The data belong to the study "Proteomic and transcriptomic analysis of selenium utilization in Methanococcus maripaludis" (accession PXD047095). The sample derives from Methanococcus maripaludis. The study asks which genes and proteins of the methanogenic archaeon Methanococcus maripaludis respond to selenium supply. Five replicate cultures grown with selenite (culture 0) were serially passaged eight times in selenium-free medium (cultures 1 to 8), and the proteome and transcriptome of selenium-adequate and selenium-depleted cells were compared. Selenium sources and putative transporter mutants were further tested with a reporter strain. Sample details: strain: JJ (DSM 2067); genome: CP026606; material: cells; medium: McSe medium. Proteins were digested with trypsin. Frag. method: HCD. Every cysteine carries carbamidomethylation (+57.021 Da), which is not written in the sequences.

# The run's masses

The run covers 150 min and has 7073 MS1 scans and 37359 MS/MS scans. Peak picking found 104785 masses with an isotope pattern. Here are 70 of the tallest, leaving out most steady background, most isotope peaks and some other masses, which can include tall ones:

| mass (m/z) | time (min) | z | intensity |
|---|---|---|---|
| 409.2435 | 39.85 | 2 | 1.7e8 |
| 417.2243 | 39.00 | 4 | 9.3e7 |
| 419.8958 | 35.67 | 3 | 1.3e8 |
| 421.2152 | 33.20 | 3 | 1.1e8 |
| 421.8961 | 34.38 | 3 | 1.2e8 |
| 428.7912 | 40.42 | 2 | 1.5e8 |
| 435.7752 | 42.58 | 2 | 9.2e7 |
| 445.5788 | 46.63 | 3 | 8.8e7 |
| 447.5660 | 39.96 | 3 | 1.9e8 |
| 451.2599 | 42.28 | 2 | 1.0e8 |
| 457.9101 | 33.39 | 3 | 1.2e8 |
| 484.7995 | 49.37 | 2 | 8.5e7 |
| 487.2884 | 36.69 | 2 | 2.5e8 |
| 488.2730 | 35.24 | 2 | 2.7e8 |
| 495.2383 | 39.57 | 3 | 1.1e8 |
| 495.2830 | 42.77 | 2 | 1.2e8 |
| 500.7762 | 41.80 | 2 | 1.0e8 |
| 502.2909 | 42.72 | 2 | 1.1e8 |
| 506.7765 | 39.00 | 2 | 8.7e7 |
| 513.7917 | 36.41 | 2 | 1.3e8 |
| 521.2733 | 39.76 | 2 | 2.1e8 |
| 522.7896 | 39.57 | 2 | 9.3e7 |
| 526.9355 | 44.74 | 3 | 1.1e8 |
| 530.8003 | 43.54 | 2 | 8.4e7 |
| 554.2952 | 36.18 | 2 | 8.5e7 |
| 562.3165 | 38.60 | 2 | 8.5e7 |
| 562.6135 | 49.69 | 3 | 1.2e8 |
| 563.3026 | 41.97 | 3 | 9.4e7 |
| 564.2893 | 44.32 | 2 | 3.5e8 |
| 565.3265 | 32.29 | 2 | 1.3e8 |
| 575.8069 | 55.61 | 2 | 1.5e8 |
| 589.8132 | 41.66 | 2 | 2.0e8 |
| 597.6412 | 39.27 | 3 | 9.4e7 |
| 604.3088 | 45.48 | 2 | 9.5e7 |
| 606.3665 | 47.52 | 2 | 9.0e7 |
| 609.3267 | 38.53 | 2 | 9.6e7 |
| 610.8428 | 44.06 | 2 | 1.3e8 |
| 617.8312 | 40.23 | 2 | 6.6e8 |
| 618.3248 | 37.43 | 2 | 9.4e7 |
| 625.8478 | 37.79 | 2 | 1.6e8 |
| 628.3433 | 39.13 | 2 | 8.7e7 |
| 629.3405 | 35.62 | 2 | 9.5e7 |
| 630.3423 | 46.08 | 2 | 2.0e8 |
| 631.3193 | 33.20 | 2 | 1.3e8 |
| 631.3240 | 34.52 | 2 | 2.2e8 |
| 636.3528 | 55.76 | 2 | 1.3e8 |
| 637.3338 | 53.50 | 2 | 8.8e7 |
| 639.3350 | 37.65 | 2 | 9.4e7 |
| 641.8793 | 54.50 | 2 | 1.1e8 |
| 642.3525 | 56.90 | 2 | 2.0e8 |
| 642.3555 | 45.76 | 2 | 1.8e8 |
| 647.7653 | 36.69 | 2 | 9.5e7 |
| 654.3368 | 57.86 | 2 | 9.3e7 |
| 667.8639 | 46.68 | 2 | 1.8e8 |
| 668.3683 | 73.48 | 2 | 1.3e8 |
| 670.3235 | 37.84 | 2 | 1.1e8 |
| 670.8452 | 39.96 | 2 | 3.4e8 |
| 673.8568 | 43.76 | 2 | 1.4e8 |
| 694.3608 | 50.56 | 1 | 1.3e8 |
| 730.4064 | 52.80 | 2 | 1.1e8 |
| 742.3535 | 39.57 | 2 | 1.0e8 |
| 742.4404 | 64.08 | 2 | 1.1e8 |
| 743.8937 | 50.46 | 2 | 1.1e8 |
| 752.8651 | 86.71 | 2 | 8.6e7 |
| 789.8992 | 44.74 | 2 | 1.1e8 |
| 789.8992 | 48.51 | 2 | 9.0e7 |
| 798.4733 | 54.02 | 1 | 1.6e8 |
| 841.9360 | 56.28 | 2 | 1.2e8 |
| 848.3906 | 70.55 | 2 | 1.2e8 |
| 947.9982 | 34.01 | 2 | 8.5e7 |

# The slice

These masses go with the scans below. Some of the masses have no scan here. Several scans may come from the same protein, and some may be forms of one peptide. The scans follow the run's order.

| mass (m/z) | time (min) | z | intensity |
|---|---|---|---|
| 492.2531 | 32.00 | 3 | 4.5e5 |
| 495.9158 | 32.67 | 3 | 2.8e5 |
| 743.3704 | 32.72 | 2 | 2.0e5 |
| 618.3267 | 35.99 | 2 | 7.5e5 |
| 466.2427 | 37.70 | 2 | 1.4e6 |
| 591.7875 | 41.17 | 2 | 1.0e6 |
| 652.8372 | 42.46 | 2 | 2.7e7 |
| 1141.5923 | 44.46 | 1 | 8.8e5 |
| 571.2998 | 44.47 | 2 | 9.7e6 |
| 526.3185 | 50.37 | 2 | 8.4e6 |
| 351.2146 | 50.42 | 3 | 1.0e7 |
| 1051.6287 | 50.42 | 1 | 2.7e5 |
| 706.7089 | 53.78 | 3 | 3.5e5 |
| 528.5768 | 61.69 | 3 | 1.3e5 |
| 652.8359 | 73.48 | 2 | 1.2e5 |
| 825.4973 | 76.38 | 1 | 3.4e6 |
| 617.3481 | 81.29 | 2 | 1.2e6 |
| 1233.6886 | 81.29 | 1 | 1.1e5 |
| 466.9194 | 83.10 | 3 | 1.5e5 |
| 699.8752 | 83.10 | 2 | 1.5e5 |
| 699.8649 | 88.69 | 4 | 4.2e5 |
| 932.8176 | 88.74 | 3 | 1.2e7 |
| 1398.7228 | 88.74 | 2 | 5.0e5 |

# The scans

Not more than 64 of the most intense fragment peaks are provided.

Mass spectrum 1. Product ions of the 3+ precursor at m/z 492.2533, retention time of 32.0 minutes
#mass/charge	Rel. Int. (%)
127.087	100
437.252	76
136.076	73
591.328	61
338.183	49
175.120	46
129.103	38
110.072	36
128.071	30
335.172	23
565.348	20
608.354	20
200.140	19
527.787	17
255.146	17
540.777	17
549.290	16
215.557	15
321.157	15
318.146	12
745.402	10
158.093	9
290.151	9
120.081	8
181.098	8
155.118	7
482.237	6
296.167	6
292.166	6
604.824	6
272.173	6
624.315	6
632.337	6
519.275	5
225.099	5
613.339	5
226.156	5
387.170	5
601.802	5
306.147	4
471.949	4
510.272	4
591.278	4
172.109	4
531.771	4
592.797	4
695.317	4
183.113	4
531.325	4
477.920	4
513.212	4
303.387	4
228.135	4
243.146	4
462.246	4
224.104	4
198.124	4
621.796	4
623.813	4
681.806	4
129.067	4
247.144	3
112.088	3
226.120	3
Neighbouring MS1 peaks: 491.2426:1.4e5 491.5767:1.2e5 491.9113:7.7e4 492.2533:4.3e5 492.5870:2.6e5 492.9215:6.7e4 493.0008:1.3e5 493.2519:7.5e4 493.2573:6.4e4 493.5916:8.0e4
ID: unidentified

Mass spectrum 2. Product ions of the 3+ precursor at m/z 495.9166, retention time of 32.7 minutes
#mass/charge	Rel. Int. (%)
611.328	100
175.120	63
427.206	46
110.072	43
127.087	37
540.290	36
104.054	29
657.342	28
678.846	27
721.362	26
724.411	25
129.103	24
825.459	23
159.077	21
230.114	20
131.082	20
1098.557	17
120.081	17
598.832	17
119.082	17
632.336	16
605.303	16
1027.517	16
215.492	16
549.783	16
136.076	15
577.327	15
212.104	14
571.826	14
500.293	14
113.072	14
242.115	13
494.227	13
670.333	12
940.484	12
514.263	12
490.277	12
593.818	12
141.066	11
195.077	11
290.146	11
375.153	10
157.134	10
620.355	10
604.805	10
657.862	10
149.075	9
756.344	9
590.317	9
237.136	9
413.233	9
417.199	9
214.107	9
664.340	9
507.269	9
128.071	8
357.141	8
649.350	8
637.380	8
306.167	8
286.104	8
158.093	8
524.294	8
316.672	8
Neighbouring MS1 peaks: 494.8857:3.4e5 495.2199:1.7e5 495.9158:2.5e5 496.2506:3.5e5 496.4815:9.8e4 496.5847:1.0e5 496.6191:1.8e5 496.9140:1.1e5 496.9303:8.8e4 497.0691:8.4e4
ID: ASTQASDTIALHDR [99%]
Protein: Acetyl-CoA C-acetyltransferase (H0S71_02745, A0A2L1CCD4)
Assigned peaks: 110.072 -> imm H; 131.082 -> a2; 141.066 -> b2-H2O; 158.093 -> y1-NH3; 159.077 -> b2; 175.120 -> y1; 212.104 -> internal TQ-H2O; 214.107 -> y3++; 230.114 -> internal TQ; 242.115 -> b3-H2O; 290.146 -> y2; 306.167 -> y5++; 375.153 -> internal ASDT; 413.233 -> y7++; 417.199 -> internal SDTI; 427.206 -> y3; 514.263 -> y9++; 540.290 -> y4; 549.783 -> y10++; 604.805 -> y11-H2O++; 605.303 -> y11-NH3++; 611.328 -> y5; 664.340 -> y12++; 724.411 -> y6; 825.459 -> y7; 940.484 -> y8; 1027.517 -> y9; 1098.557 -> y10

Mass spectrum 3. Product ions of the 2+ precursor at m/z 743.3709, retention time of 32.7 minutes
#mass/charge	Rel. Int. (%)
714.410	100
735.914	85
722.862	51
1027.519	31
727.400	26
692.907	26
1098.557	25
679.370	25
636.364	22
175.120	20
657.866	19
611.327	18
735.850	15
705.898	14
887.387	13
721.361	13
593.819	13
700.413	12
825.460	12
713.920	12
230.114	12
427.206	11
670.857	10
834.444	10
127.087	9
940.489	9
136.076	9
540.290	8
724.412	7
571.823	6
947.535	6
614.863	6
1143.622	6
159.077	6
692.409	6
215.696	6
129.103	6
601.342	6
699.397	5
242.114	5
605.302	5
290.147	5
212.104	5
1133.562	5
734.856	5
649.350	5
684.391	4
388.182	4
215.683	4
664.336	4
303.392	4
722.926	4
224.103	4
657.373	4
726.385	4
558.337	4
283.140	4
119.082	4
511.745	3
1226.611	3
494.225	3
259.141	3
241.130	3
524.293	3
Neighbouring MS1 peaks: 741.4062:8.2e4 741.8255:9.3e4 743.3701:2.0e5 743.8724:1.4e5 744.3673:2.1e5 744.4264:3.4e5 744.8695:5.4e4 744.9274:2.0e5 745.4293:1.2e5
Same neutral mass as scan 2, in a different charge state and at about the same time. Shared peaks include that scan's y4, y5, y6, y7, y8, y9, y10 and y12++.
ID: ASTQASDTIALHDR [99%]
Protein: Acetyl-CoA C-acetyltransferase (H0S71_02745, A0A2L1CCD4)
Assigned peaks: 159.077 -> b2; 175.120 -> y1; 242.114 -> b3-H2O; 290.147 -> y2; 388.182 -> b4; 427.206 -> y3; 540.290 -> y4; 605.302 -> y11-NH3++; 611.327 -> y5; 664.336 -> y12++; 724.412 -> y6; 734.856 -> precursor-NH3++; 825.460 -> y7; 940.489 -> y8; 1027.519 -> y9; 1098.557 -> y10; 1226.611 -> y11

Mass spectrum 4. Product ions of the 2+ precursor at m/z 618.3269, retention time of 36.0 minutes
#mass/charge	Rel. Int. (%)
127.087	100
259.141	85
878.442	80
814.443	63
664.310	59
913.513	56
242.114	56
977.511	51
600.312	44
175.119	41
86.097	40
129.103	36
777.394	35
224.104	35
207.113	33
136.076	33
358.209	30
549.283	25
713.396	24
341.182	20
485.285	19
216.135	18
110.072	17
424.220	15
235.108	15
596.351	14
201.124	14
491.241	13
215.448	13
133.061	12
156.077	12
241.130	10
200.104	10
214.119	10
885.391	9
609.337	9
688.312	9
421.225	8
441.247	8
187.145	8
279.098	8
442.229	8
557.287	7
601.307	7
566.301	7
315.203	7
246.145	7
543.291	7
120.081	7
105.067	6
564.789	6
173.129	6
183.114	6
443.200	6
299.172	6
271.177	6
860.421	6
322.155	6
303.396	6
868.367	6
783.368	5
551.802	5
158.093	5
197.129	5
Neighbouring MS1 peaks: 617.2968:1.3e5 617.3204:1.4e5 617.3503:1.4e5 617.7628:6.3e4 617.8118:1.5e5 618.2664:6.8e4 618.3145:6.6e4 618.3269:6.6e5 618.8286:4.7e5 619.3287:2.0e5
ID: SK(+43.01)VTIDQVM(+15.99)R [75%]; (+43.01)-SKVTIDQVM(+15.99)R [15%]
Positional isomers that this scan does not fully resolve.
Protein: Acetyl-CoA C-acetyltransferase (H0S71_02745, A0A2L1CCD4)
Assigned peaks, taking the likeliest candidate: 86.097 -> imm L/I; 158.093 -> y1-NH3; 173.129 -> internal VT-CO; 175.119 -> y1; 183.114 -> internal VT-H2O; 201.124 -> internal VT; 241.130 -> b2-H2O; 242.114 -> b2-NH3; 259.141 -> b2; 271.177 -> internal K(+43.01)V; 322.155 -> y2; 341.182 -> b3-NH3; 358.209 -> b3; 421.225 -> y3; 441.247 -> b4-H2O; 442.229 -> b4-NH3; 485.285 -> y4-CH4SO; 549.283 -> y4; 566.301 -> y9-NH3++; 600.312 -> y5-CH4SO; 664.310 -> y5; 713.396 -> y6-CH4SO; 777.394 -> y6; 814.443 -> y7-CH4SO; 878.442 -> y7; 913.513 -> y8-CH4SO; 977.511 -> y8

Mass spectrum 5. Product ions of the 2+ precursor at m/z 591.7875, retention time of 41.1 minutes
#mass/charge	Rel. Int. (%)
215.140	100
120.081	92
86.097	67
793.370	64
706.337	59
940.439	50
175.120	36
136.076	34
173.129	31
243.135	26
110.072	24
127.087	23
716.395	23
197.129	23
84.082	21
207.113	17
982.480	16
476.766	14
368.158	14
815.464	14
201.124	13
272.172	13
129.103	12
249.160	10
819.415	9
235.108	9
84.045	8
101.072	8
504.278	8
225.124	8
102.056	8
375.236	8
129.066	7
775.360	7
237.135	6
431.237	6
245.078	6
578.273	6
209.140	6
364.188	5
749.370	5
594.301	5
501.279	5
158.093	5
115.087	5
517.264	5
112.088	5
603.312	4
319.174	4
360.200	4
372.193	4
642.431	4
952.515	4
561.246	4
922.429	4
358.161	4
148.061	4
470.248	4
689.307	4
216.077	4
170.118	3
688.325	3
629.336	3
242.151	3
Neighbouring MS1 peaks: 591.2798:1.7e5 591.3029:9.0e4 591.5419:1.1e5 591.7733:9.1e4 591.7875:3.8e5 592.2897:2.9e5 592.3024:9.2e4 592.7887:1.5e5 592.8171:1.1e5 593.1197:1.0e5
ID: EIFSDSETVR [99%]
Protein: Energy-coupling factor transporter ATP-binding protein EcfA (ecfA, Q6LX68)
Assigned peaks: 84.045 -> imm E-H2O; 86.097 -> imm L/I; 102.056 -> a1; 112.088 -> imm R-NH3; 120.081 -> imm F; 158.093 -> y1-NH3; 173.129 -> internal TV-CO; 175.120 -> y1; 201.124 -> internal TV; 207.113 -> internal FS-CO; 215.140 -> a2; 225.124 -> b2-H2O; 235.108 -> internal FS; 243.135 -> b2; 372.193 -> b3-H2O; 375.236 -> y3; 504.278 -> y4; 688.325 -> y6-H2O; 689.307 -> y6-NH3; 706.337 -> y6; 775.360 -> y7-H2O; 793.370 -> y7; 922.429 -> y8-H2O; 940.439 -> y8

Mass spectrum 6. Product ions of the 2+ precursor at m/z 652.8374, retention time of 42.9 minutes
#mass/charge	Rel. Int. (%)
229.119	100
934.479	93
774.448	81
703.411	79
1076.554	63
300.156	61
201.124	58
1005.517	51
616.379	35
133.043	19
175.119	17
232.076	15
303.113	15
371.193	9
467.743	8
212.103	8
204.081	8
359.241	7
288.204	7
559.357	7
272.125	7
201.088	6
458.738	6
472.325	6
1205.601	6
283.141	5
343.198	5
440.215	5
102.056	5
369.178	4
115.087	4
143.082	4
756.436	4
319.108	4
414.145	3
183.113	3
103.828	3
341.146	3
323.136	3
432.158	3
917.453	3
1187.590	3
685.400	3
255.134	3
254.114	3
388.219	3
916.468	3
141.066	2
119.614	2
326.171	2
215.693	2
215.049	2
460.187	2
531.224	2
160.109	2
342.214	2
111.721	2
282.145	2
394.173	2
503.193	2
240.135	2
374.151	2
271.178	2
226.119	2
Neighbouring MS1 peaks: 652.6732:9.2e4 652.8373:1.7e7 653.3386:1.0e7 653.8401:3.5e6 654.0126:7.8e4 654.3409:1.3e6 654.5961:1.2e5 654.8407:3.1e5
ID: VEAACASGSLALR [99%]
Protein: Acetyl-CoA C-acetyltransferase (H0S71_02745, A0A2L1CCD4)
Assigned peaks: 102.056 -> imm E; 115.087 -> internal AA-CO; 133.043 -> imm C(cam); 143.082 -> internal AA; 175.119 -> y1; 201.088 -> internal EA; 201.124 -> a2; 204.081 -> internal AC-CO; 229.119 -> b2; 232.076 -> internal AC; 254.114 -> internal EAA-H2O; 271.178 -> y2-NH3; 272.125 -> internal EAA; 282.145 -> b3-H2O; 288.204 -> y2; 300.156 -> b3; 303.113 -> internal AAC; 319.108 -> internal CAS; 342.214 -> y3-NH3; 343.198 -> a4; 359.241 -> y3; 371.193 -> b4; 374.151 -> internal AACA; 432.158 -> internal EAAC; 458.738 -> y9-H2O++; 467.743 -> y9++; 472.325 -> y4; 531.224 -> b5; 559.357 -> y5; 616.379 -> y6; 685.400 -> y7-H2O; 703.411 -> y7; 756.436 -> y8-H2O; 774.448 -> y8; 916.468 -> y9-H2O; 917.453 -> y9-NH3; 934.479 -> y9; 1005.517 -> y10; 1076.554 -> y11; 1187.590 -> y12-H2O; 1205.601 -> y12

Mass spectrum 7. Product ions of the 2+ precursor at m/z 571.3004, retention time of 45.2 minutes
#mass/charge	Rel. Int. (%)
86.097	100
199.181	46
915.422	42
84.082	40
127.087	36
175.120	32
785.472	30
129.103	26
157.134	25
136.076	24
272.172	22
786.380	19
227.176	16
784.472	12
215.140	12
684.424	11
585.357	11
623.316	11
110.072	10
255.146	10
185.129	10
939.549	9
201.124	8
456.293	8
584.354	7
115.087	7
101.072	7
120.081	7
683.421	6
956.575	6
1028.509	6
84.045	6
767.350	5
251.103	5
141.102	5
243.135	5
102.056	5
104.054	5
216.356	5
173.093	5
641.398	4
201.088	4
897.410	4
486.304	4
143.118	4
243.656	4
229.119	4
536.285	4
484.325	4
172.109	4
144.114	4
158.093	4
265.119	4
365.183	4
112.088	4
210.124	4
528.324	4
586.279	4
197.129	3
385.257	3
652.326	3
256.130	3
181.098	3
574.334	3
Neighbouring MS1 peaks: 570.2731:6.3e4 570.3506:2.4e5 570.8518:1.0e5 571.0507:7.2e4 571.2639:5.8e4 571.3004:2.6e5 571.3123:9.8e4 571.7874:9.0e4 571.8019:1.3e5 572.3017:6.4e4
ID: IIEYSYTPR [99%]
Protein: Uncharacterized protein (MMJJ_04990, A0A2L1CAL5)
Assigned peaks: 84.045 -> imm E-H2O; 86.097 -> imm L/I; 102.056 -> imm E; 112.088 -> imm R-NH3; 136.076 -> imm Y; 158.093 -> y1-NH3; 175.120 -> y1; 199.181 -> a2; 215.140 -> internal IE-CO; 227.176 -> b2; 243.135 -> internal IE; 251.103 -> internal YS; 255.146 -> y2-NH3; 265.119 -> internal YT; 272.172 -> y2; 536.285 -> y4; 623.316 -> y5; 786.380 -> y6; 897.410 -> y7-H2O; 915.422 -> y7; 1028.509 -> y8

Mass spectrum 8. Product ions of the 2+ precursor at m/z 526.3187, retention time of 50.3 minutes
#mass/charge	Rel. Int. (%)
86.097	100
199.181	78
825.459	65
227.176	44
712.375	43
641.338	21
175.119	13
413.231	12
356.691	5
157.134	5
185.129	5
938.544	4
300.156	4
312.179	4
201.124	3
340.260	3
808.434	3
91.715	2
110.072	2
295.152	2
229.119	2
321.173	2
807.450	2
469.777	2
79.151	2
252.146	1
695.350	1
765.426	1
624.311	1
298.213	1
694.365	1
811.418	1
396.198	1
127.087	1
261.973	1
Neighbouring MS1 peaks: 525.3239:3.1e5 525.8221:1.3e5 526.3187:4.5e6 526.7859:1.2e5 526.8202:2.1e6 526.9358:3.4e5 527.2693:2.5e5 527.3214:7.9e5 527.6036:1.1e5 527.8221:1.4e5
ID: IIIADLTHR [99%]
Protein: Uncharacterized protein (MMJJ_04990, A0A2L1CAL5)
Assigned peaks: 86.097 -> imm L/I; 110.072 -> imm H; 157.134 -> internal IA-CO; 175.119 -> y1; 185.129 -> internal IA; 199.181 -> a2; 201.124 -> internal DL-CO; 227.176 -> b2; 229.119 -> internal DL; 295.152 -> y2-NH3; 298.213 -> internal IIA; 300.156 -> internal IAD; 312.179 -> y2; 321.173 -> y5++; 340.260 -> b3; 356.691 -> y6++; 396.198 -> y3-NH3; 413.231 -> y3; 469.777 -> y8++; 624.311 -> y5-NH3; 641.338 -> y5; 694.365 -> y6-H2O; 695.350 -> y6-NH3; 712.375 -> y6; 807.450 -> y7-H2O; 808.434 -> y7-NH3; 825.459 -> y7; 938.544 -> y8

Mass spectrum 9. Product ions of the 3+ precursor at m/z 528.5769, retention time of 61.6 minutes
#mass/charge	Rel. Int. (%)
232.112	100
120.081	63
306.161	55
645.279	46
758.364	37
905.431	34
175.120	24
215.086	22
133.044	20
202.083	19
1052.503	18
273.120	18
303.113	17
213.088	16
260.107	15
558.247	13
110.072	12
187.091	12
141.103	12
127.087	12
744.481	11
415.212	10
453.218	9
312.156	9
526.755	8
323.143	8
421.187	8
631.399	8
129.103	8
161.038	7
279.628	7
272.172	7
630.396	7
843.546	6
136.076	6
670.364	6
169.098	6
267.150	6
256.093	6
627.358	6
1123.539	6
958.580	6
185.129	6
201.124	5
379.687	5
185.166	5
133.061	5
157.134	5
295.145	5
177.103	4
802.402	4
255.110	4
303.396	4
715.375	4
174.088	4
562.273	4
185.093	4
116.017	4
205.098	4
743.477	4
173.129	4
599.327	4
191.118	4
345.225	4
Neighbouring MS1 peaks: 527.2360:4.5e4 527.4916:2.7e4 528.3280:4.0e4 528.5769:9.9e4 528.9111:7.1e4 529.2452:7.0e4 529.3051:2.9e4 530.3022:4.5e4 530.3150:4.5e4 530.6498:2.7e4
ID: CVNSAFFLSHDMR [50%]; CVNSAFFISHDMR [50%]
Leucine and isoleucine cannot be told apart here.
Protein: tRNA (pseudouridine(54)-N(1))-methyltransferase (trmY, Q6LYR4)
Assigned peaks, taking the likeliest candidate: 110.072 -> imm H; 120.081 -> imm F; 133.044 -> a1; 173.129 -> internal LS-CO; 174.088 -> internal NS-CO; 175.120 -> y1; 201.124 -> internal LS; 202.083 -> internal NS; 232.112 -> a2; 255.110 -> internal NSA-H2O; 260.107 -> b2; 267.150 -> internal FF-CO; 273.120 -> internal NSA; 279.628 -> y4++; 295.145 -> internal FF; 306.161 -> y2; 323.143 -> y5++; 379.687 -> y6++; 421.187 -> y3; 453.218 -> y7++; 526.755 -> y8++; 558.247 -> y4; 562.273 -> y9++; 645.279 -> y5; 758.364 -> y6; 905.431 -> y7; 1052.503 -> y8; 1123.539 -> y9

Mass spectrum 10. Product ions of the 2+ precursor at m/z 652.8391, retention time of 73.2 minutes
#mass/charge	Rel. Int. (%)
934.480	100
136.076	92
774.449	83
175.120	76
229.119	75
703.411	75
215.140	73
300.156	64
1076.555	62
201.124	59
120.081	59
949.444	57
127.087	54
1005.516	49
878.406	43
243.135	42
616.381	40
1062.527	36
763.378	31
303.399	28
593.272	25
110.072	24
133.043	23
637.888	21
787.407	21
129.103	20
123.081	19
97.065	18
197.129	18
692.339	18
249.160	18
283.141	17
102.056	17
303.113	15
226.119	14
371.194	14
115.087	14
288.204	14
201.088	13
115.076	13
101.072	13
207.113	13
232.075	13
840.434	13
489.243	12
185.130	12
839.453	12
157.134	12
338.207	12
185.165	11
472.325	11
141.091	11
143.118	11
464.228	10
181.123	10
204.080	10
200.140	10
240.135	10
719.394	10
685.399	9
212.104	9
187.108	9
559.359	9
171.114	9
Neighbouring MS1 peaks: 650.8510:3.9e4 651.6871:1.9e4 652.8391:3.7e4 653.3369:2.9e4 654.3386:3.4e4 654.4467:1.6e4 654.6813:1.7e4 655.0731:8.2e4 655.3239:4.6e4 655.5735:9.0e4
Same precursor as scan 6, but 30 min later. Recurring here: scan 6's y4, y5, y6, y7, y8, y9, y10 and y11.
ID: VEAACASGSLALR [99%]
Protein: Acetyl-CoA C-acetyltransferase (H0S71_02745, A0A2L1CCD4)
Assigned peaks: 102.056 -> imm E; 133.043 -> imm C(cam); 157.134 -> internal LA-CO; 175.120 -> y1; 185.130 -> internal LA; 201.088 -> internal EA; 201.124 -> a2; 204.080 -> internal AC-CO; 229.119 -> b2; 232.075 -> internal AC; 288.204 -> y2; 300.156 -> b3; 303.113 -> internal AAC; 371.194 -> b4; 472.325 -> y4; 559.359 -> y5; 616.381 -> y6; 685.399 -> y7-H2O; 703.411 -> y7; 774.449 -> y8; 934.480 -> y9; 1005.516 -> y10; 1076.555 -> y11

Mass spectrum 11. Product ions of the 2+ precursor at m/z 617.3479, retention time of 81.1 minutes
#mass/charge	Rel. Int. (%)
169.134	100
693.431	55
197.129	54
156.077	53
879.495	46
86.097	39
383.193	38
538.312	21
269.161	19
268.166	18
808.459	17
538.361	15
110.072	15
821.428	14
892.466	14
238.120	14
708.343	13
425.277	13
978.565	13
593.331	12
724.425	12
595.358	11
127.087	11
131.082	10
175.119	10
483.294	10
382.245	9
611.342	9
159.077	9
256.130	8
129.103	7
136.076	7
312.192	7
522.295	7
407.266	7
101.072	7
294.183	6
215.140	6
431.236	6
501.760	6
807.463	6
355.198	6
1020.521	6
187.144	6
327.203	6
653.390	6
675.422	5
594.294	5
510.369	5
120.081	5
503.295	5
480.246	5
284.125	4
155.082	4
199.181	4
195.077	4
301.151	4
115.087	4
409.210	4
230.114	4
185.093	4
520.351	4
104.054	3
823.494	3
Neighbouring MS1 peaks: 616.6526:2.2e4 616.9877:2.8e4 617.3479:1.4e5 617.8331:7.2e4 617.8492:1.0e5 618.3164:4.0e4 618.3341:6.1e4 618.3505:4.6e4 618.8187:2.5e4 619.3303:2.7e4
ID: ASPVADPLTLLH [99%]
Protein: Acetyl-CoA C-acetyltransferase (H0S71_02745, A0A2L1CCD4)
Assigned peaks: 86.097 -> imm L/I; 110.072 -> imm H; 131.082 -> a2; 156.077 -> y1; 159.077 -> b2; 169.134 -> internal PV-CO; 185.093 -> internal SP; 187.144 -> internal LT-CO; 197.129 -> internal PV; 215.140 -> internal LT; 238.120 -> b3-H2O; 256.130 -> b3; 268.166 -> internal PVA; 269.161 -> y2; 284.125 -> internal ADP; 294.183 -> internal PLT-H2O; 312.192 -> internal PLT; 327.203 -> a4; 355.198 -> b4; 382.245 -> y3; 383.193 -> internal PVAD; 425.277 -> internal PLTL; 480.246 -> internal PVADP; 483.294 -> y4; 538.312 -> y10++; 538.361 -> internal PLTLL; 593.331 -> internal PVADPL; 675.422 -> y6-H2O; 693.431 -> y6; 808.459 -> y7; 879.495 -> y8; 978.565 -> y9

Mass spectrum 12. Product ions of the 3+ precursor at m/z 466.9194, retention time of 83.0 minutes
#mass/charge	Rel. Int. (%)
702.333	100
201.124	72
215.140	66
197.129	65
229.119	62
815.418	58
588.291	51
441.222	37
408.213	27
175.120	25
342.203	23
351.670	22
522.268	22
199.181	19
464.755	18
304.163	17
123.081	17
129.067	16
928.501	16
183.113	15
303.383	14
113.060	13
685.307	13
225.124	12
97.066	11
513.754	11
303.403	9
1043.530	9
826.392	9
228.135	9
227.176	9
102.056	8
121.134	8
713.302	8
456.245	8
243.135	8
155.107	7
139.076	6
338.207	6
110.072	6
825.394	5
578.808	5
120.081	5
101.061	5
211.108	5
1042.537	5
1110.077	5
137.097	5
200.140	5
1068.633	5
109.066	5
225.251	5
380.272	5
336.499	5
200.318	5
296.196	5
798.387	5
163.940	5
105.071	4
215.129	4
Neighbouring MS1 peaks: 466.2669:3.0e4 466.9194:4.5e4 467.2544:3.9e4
ID: EILDLLNFHER [99%]
Protein: DNA-binding HxlR family transcriptional regulator (HNP86_001751, A0A7J9NVA0)
Assigned peaks: 102.056 -> a1; 110.072 -> imm H; 120.081 -> imm F; 175.120 -> y1; 199.181 -> internal IL-CO; 200.140 -> internal LN-CO; 201.124 -> internal LD-CO; 215.140 -> a2; 225.124 -> b2-H2O; 227.176 -> internal IL; 228.135 -> internal LN; 229.119 -> internal LD; 243.135 -> b2; 304.163 -> y2; 338.207 -> b3-H2O; 342.203 -> internal ILD; 351.670 -> y5++; 408.213 -> y6++; 441.222 -> y3; 456.245 -> y7-NH3++; 464.755 -> y7++; 513.754 -> y8-NH3++; 522.268 -> y8++; 578.808 -> y9++; 588.291 -> y4; 685.307 -> y5-NH3; 702.333 -> y5; 798.387 -> y6-NH3; 815.418 -> y6; 928.501 -> y7; 1043.530 -> y8

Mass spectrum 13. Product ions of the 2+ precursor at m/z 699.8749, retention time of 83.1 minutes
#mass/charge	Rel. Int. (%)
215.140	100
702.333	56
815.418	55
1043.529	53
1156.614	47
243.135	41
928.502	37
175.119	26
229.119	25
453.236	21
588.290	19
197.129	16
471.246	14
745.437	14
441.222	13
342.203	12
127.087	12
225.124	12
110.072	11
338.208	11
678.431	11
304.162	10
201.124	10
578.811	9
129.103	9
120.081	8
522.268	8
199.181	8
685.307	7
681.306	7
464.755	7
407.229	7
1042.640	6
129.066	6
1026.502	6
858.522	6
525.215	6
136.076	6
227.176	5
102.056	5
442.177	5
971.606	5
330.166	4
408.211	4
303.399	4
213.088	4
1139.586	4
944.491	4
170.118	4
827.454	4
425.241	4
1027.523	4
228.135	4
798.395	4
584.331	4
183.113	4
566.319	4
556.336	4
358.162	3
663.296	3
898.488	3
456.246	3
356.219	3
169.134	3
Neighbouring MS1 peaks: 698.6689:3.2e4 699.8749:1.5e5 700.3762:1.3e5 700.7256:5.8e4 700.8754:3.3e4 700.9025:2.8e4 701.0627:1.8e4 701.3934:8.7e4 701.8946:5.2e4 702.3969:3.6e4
Same neutral mass as scan 12, in a different charge state and at about the same time. Recurring here: scan 12's y5, y6, y6++, y7, y7++, y8, y8++ and y9++.
ID: EILDLLNFHER [99%]
Protein: DNA-binding HxlR family transcriptional regulator (HNP86_001751, A0A7J9NVA0)
Assigned peaks: 102.056 -> a1; 110.072 -> imm H; 120.081 -> imm F; 175.119 -> y1; 199.181 -> internal IL-CO; 201.124 -> internal LD-CO; 215.140 -> a2; 225.124 -> b2-H2O; 227.176 -> internal IL; 228.135 -> internal LN; 229.119 -> internal LD; 243.135 -> b2; 304.162 -> y2; 338.208 -> b3-H2O; 342.203 -> internal ILD; 356.219 -> b3; 408.211 -> y6++; 441.222 -> y3; 453.236 -> b4-H2O; 456.246 -> y7-NH3++; 464.755 -> y7++; 471.246 -> b4; 522.268 -> y8++; 556.336 -> a5; 566.319 -> b5-H2O; 578.811 -> y9++; 584.331 -> b5; 588.290 -> y4; 685.307 -> y5-NH3; 702.333 -> y5; 798.395 -> y6-NH3; 815.418 -> y6; 928.502 -> y7; 1026.502 -> y8-NH3; 1043.529 -> y8; 1139.586 -> y9-NH3; 1156.614 -> y9

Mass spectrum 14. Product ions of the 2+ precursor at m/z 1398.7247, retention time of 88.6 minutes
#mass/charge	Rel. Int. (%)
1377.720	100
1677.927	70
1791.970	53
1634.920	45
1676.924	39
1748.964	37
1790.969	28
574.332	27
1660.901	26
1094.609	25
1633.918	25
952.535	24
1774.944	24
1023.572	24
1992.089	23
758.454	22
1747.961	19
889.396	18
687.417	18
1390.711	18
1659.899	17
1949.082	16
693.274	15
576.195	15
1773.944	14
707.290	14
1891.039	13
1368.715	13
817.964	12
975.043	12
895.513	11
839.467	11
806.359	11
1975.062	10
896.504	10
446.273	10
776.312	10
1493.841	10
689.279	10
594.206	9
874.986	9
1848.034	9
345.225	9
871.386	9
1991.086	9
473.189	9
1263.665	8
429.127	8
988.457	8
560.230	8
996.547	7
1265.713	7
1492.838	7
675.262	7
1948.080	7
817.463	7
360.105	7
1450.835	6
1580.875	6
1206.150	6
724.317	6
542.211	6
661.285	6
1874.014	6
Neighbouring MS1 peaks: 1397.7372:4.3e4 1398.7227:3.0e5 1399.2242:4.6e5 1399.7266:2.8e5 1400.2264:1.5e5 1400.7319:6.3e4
ID: IDDESFVTVNPSGGLK(+43.01)AAGHALGATGIR [90%]
Protein: Acetyl-CoA C-acetyltransferase (H0S71_02745, A0A2L1CCD4)
Assigned peaks: 345.225 -> y3; 360.105 -> internal DDE; 446.273 -> y4; 473.189 -> b4; 542.211 -> b5-H2O; 574.332 -> y6; 687.417 -> y7; 689.279 -> b6-H2O; 707.290 -> b6; 758.454 -> y8; 806.359 -> b7; 889.396 -> b8-H2O; 895.513 -> y9; 952.535 -> y10; 988.457 -> b9-H2O; 1023.572 -> y11; 1094.609 -> y12; 1265.713 -> y13; 1492.838 -> y16; 1493.841 -> y16 13C; 1659.899 -> y18-NH3; 1660.901 -> y18-NH3 13C; 1676.924 -> y18; 1677.927 -> y18 13C; 1773.944 -> y19-NH3; 1774.944 -> y19-NH3 13C; 1790.969 -> y19; 1791.970 -> y19 13C; 1991.086 -> y21

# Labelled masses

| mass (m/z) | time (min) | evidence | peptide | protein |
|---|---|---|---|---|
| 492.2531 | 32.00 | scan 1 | unassigned | - |
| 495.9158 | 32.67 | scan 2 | ASTQASDTIALHDR | Acetyl-CoA C-acetyltransferase (A0A2L1CCD4) |
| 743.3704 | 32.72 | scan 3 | ASTQASDTIALHDR | Acetyl-CoA C-acetyltransferase (A0A2L1CCD4) |
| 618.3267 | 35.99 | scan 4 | SK(+43.01)VTIDQVM(+15.99)R (site uncertain) | Acetyl-CoA C-acetyltransferase (A0A2L1CCD4) |
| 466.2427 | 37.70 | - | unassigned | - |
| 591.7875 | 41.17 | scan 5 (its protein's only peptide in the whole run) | EIFSDSETVR | ecfA (rests on one peptide) |
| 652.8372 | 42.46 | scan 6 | VEAACASGSLALR | Acetyl-CoA C-acetyltransferase (A0A2L1CCD4) |
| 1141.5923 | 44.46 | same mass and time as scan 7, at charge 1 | IIEYSYTPR | Uncharacterized protein (A0A2L1CAL5) |
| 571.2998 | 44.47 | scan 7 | IIEYSYTPR | Uncharacterized protein (A0A2L1CAL5) |
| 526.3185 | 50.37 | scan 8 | IIIADLTHR | Uncharacterized protein (A0A2L1CAL5) |
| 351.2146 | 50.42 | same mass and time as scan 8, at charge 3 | IIIADLTHR | Uncharacterized protein (A0A2L1CAL5) |
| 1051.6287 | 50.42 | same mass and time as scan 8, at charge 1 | IIIADLTHR | Uncharacterized protein (A0A2L1CAL5) |
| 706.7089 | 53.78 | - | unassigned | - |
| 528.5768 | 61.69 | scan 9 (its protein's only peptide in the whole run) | CVNSAFFLSHDMR (I or L uncertain) | trmY (rests on one peptide) |
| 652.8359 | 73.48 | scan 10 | VEAACASGSLALR | Acetyl-CoA C-acetyltransferase (A0A2L1CCD4) |
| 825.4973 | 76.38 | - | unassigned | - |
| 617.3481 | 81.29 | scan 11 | ASPVADPLTLLH | Acetyl-CoA C-acetyltransferase (A0A2L1CCD4) |
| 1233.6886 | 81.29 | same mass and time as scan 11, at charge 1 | ASPVADPLTLLH | Acetyl-CoA C-acetyltransferase (A0A2L1CCD4) |
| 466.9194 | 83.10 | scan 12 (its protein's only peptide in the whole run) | EILDLLNFHER | DNA-binding HxlR family transcriptional regulator (A0A7J9NVA0) (rests on one peptide) |
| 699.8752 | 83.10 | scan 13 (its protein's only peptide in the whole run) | EILDLLNFHER | DNA-binding HxlR family transcriptional regulator (A0A7J9NVA0) (rests on one peptide) |
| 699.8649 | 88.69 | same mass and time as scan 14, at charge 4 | IDDESFVTVNPSGGLK(+43.01)AAGHALGATGIR | Acetyl-CoA C-acetyltransferase (A0A2L1CCD4) |
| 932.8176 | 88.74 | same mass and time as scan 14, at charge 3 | IDDESFVTVNPSGGLK(+43.01)AAGHALGATGIR | Acetyl-CoA C-acetyltransferase (A0A2L1CCD4) |
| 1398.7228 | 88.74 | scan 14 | IDDESFVTVNPSGGLK(+43.01)AAGHALGATGIR | Acetyl-CoA C-acetyltransferase (A0A2L1CCD4) |

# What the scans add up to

- Scans 2, 3, 4, 6, 10, 11 and 14: 5 peptides of Acetyl-CoA C-acetyltransferase (H0S71_02745, A0A2L1CCD4). These scans cover residues 81-93, 184-205, 238-251 and 317-344 of its 392 residues.
- Scans 7 and 8: 2 peptides of Uncharacterized protein (MMJJ_04990, A0A2L1CAL5). These scans cover residues 319-327 and 364-372 of its 392 residues.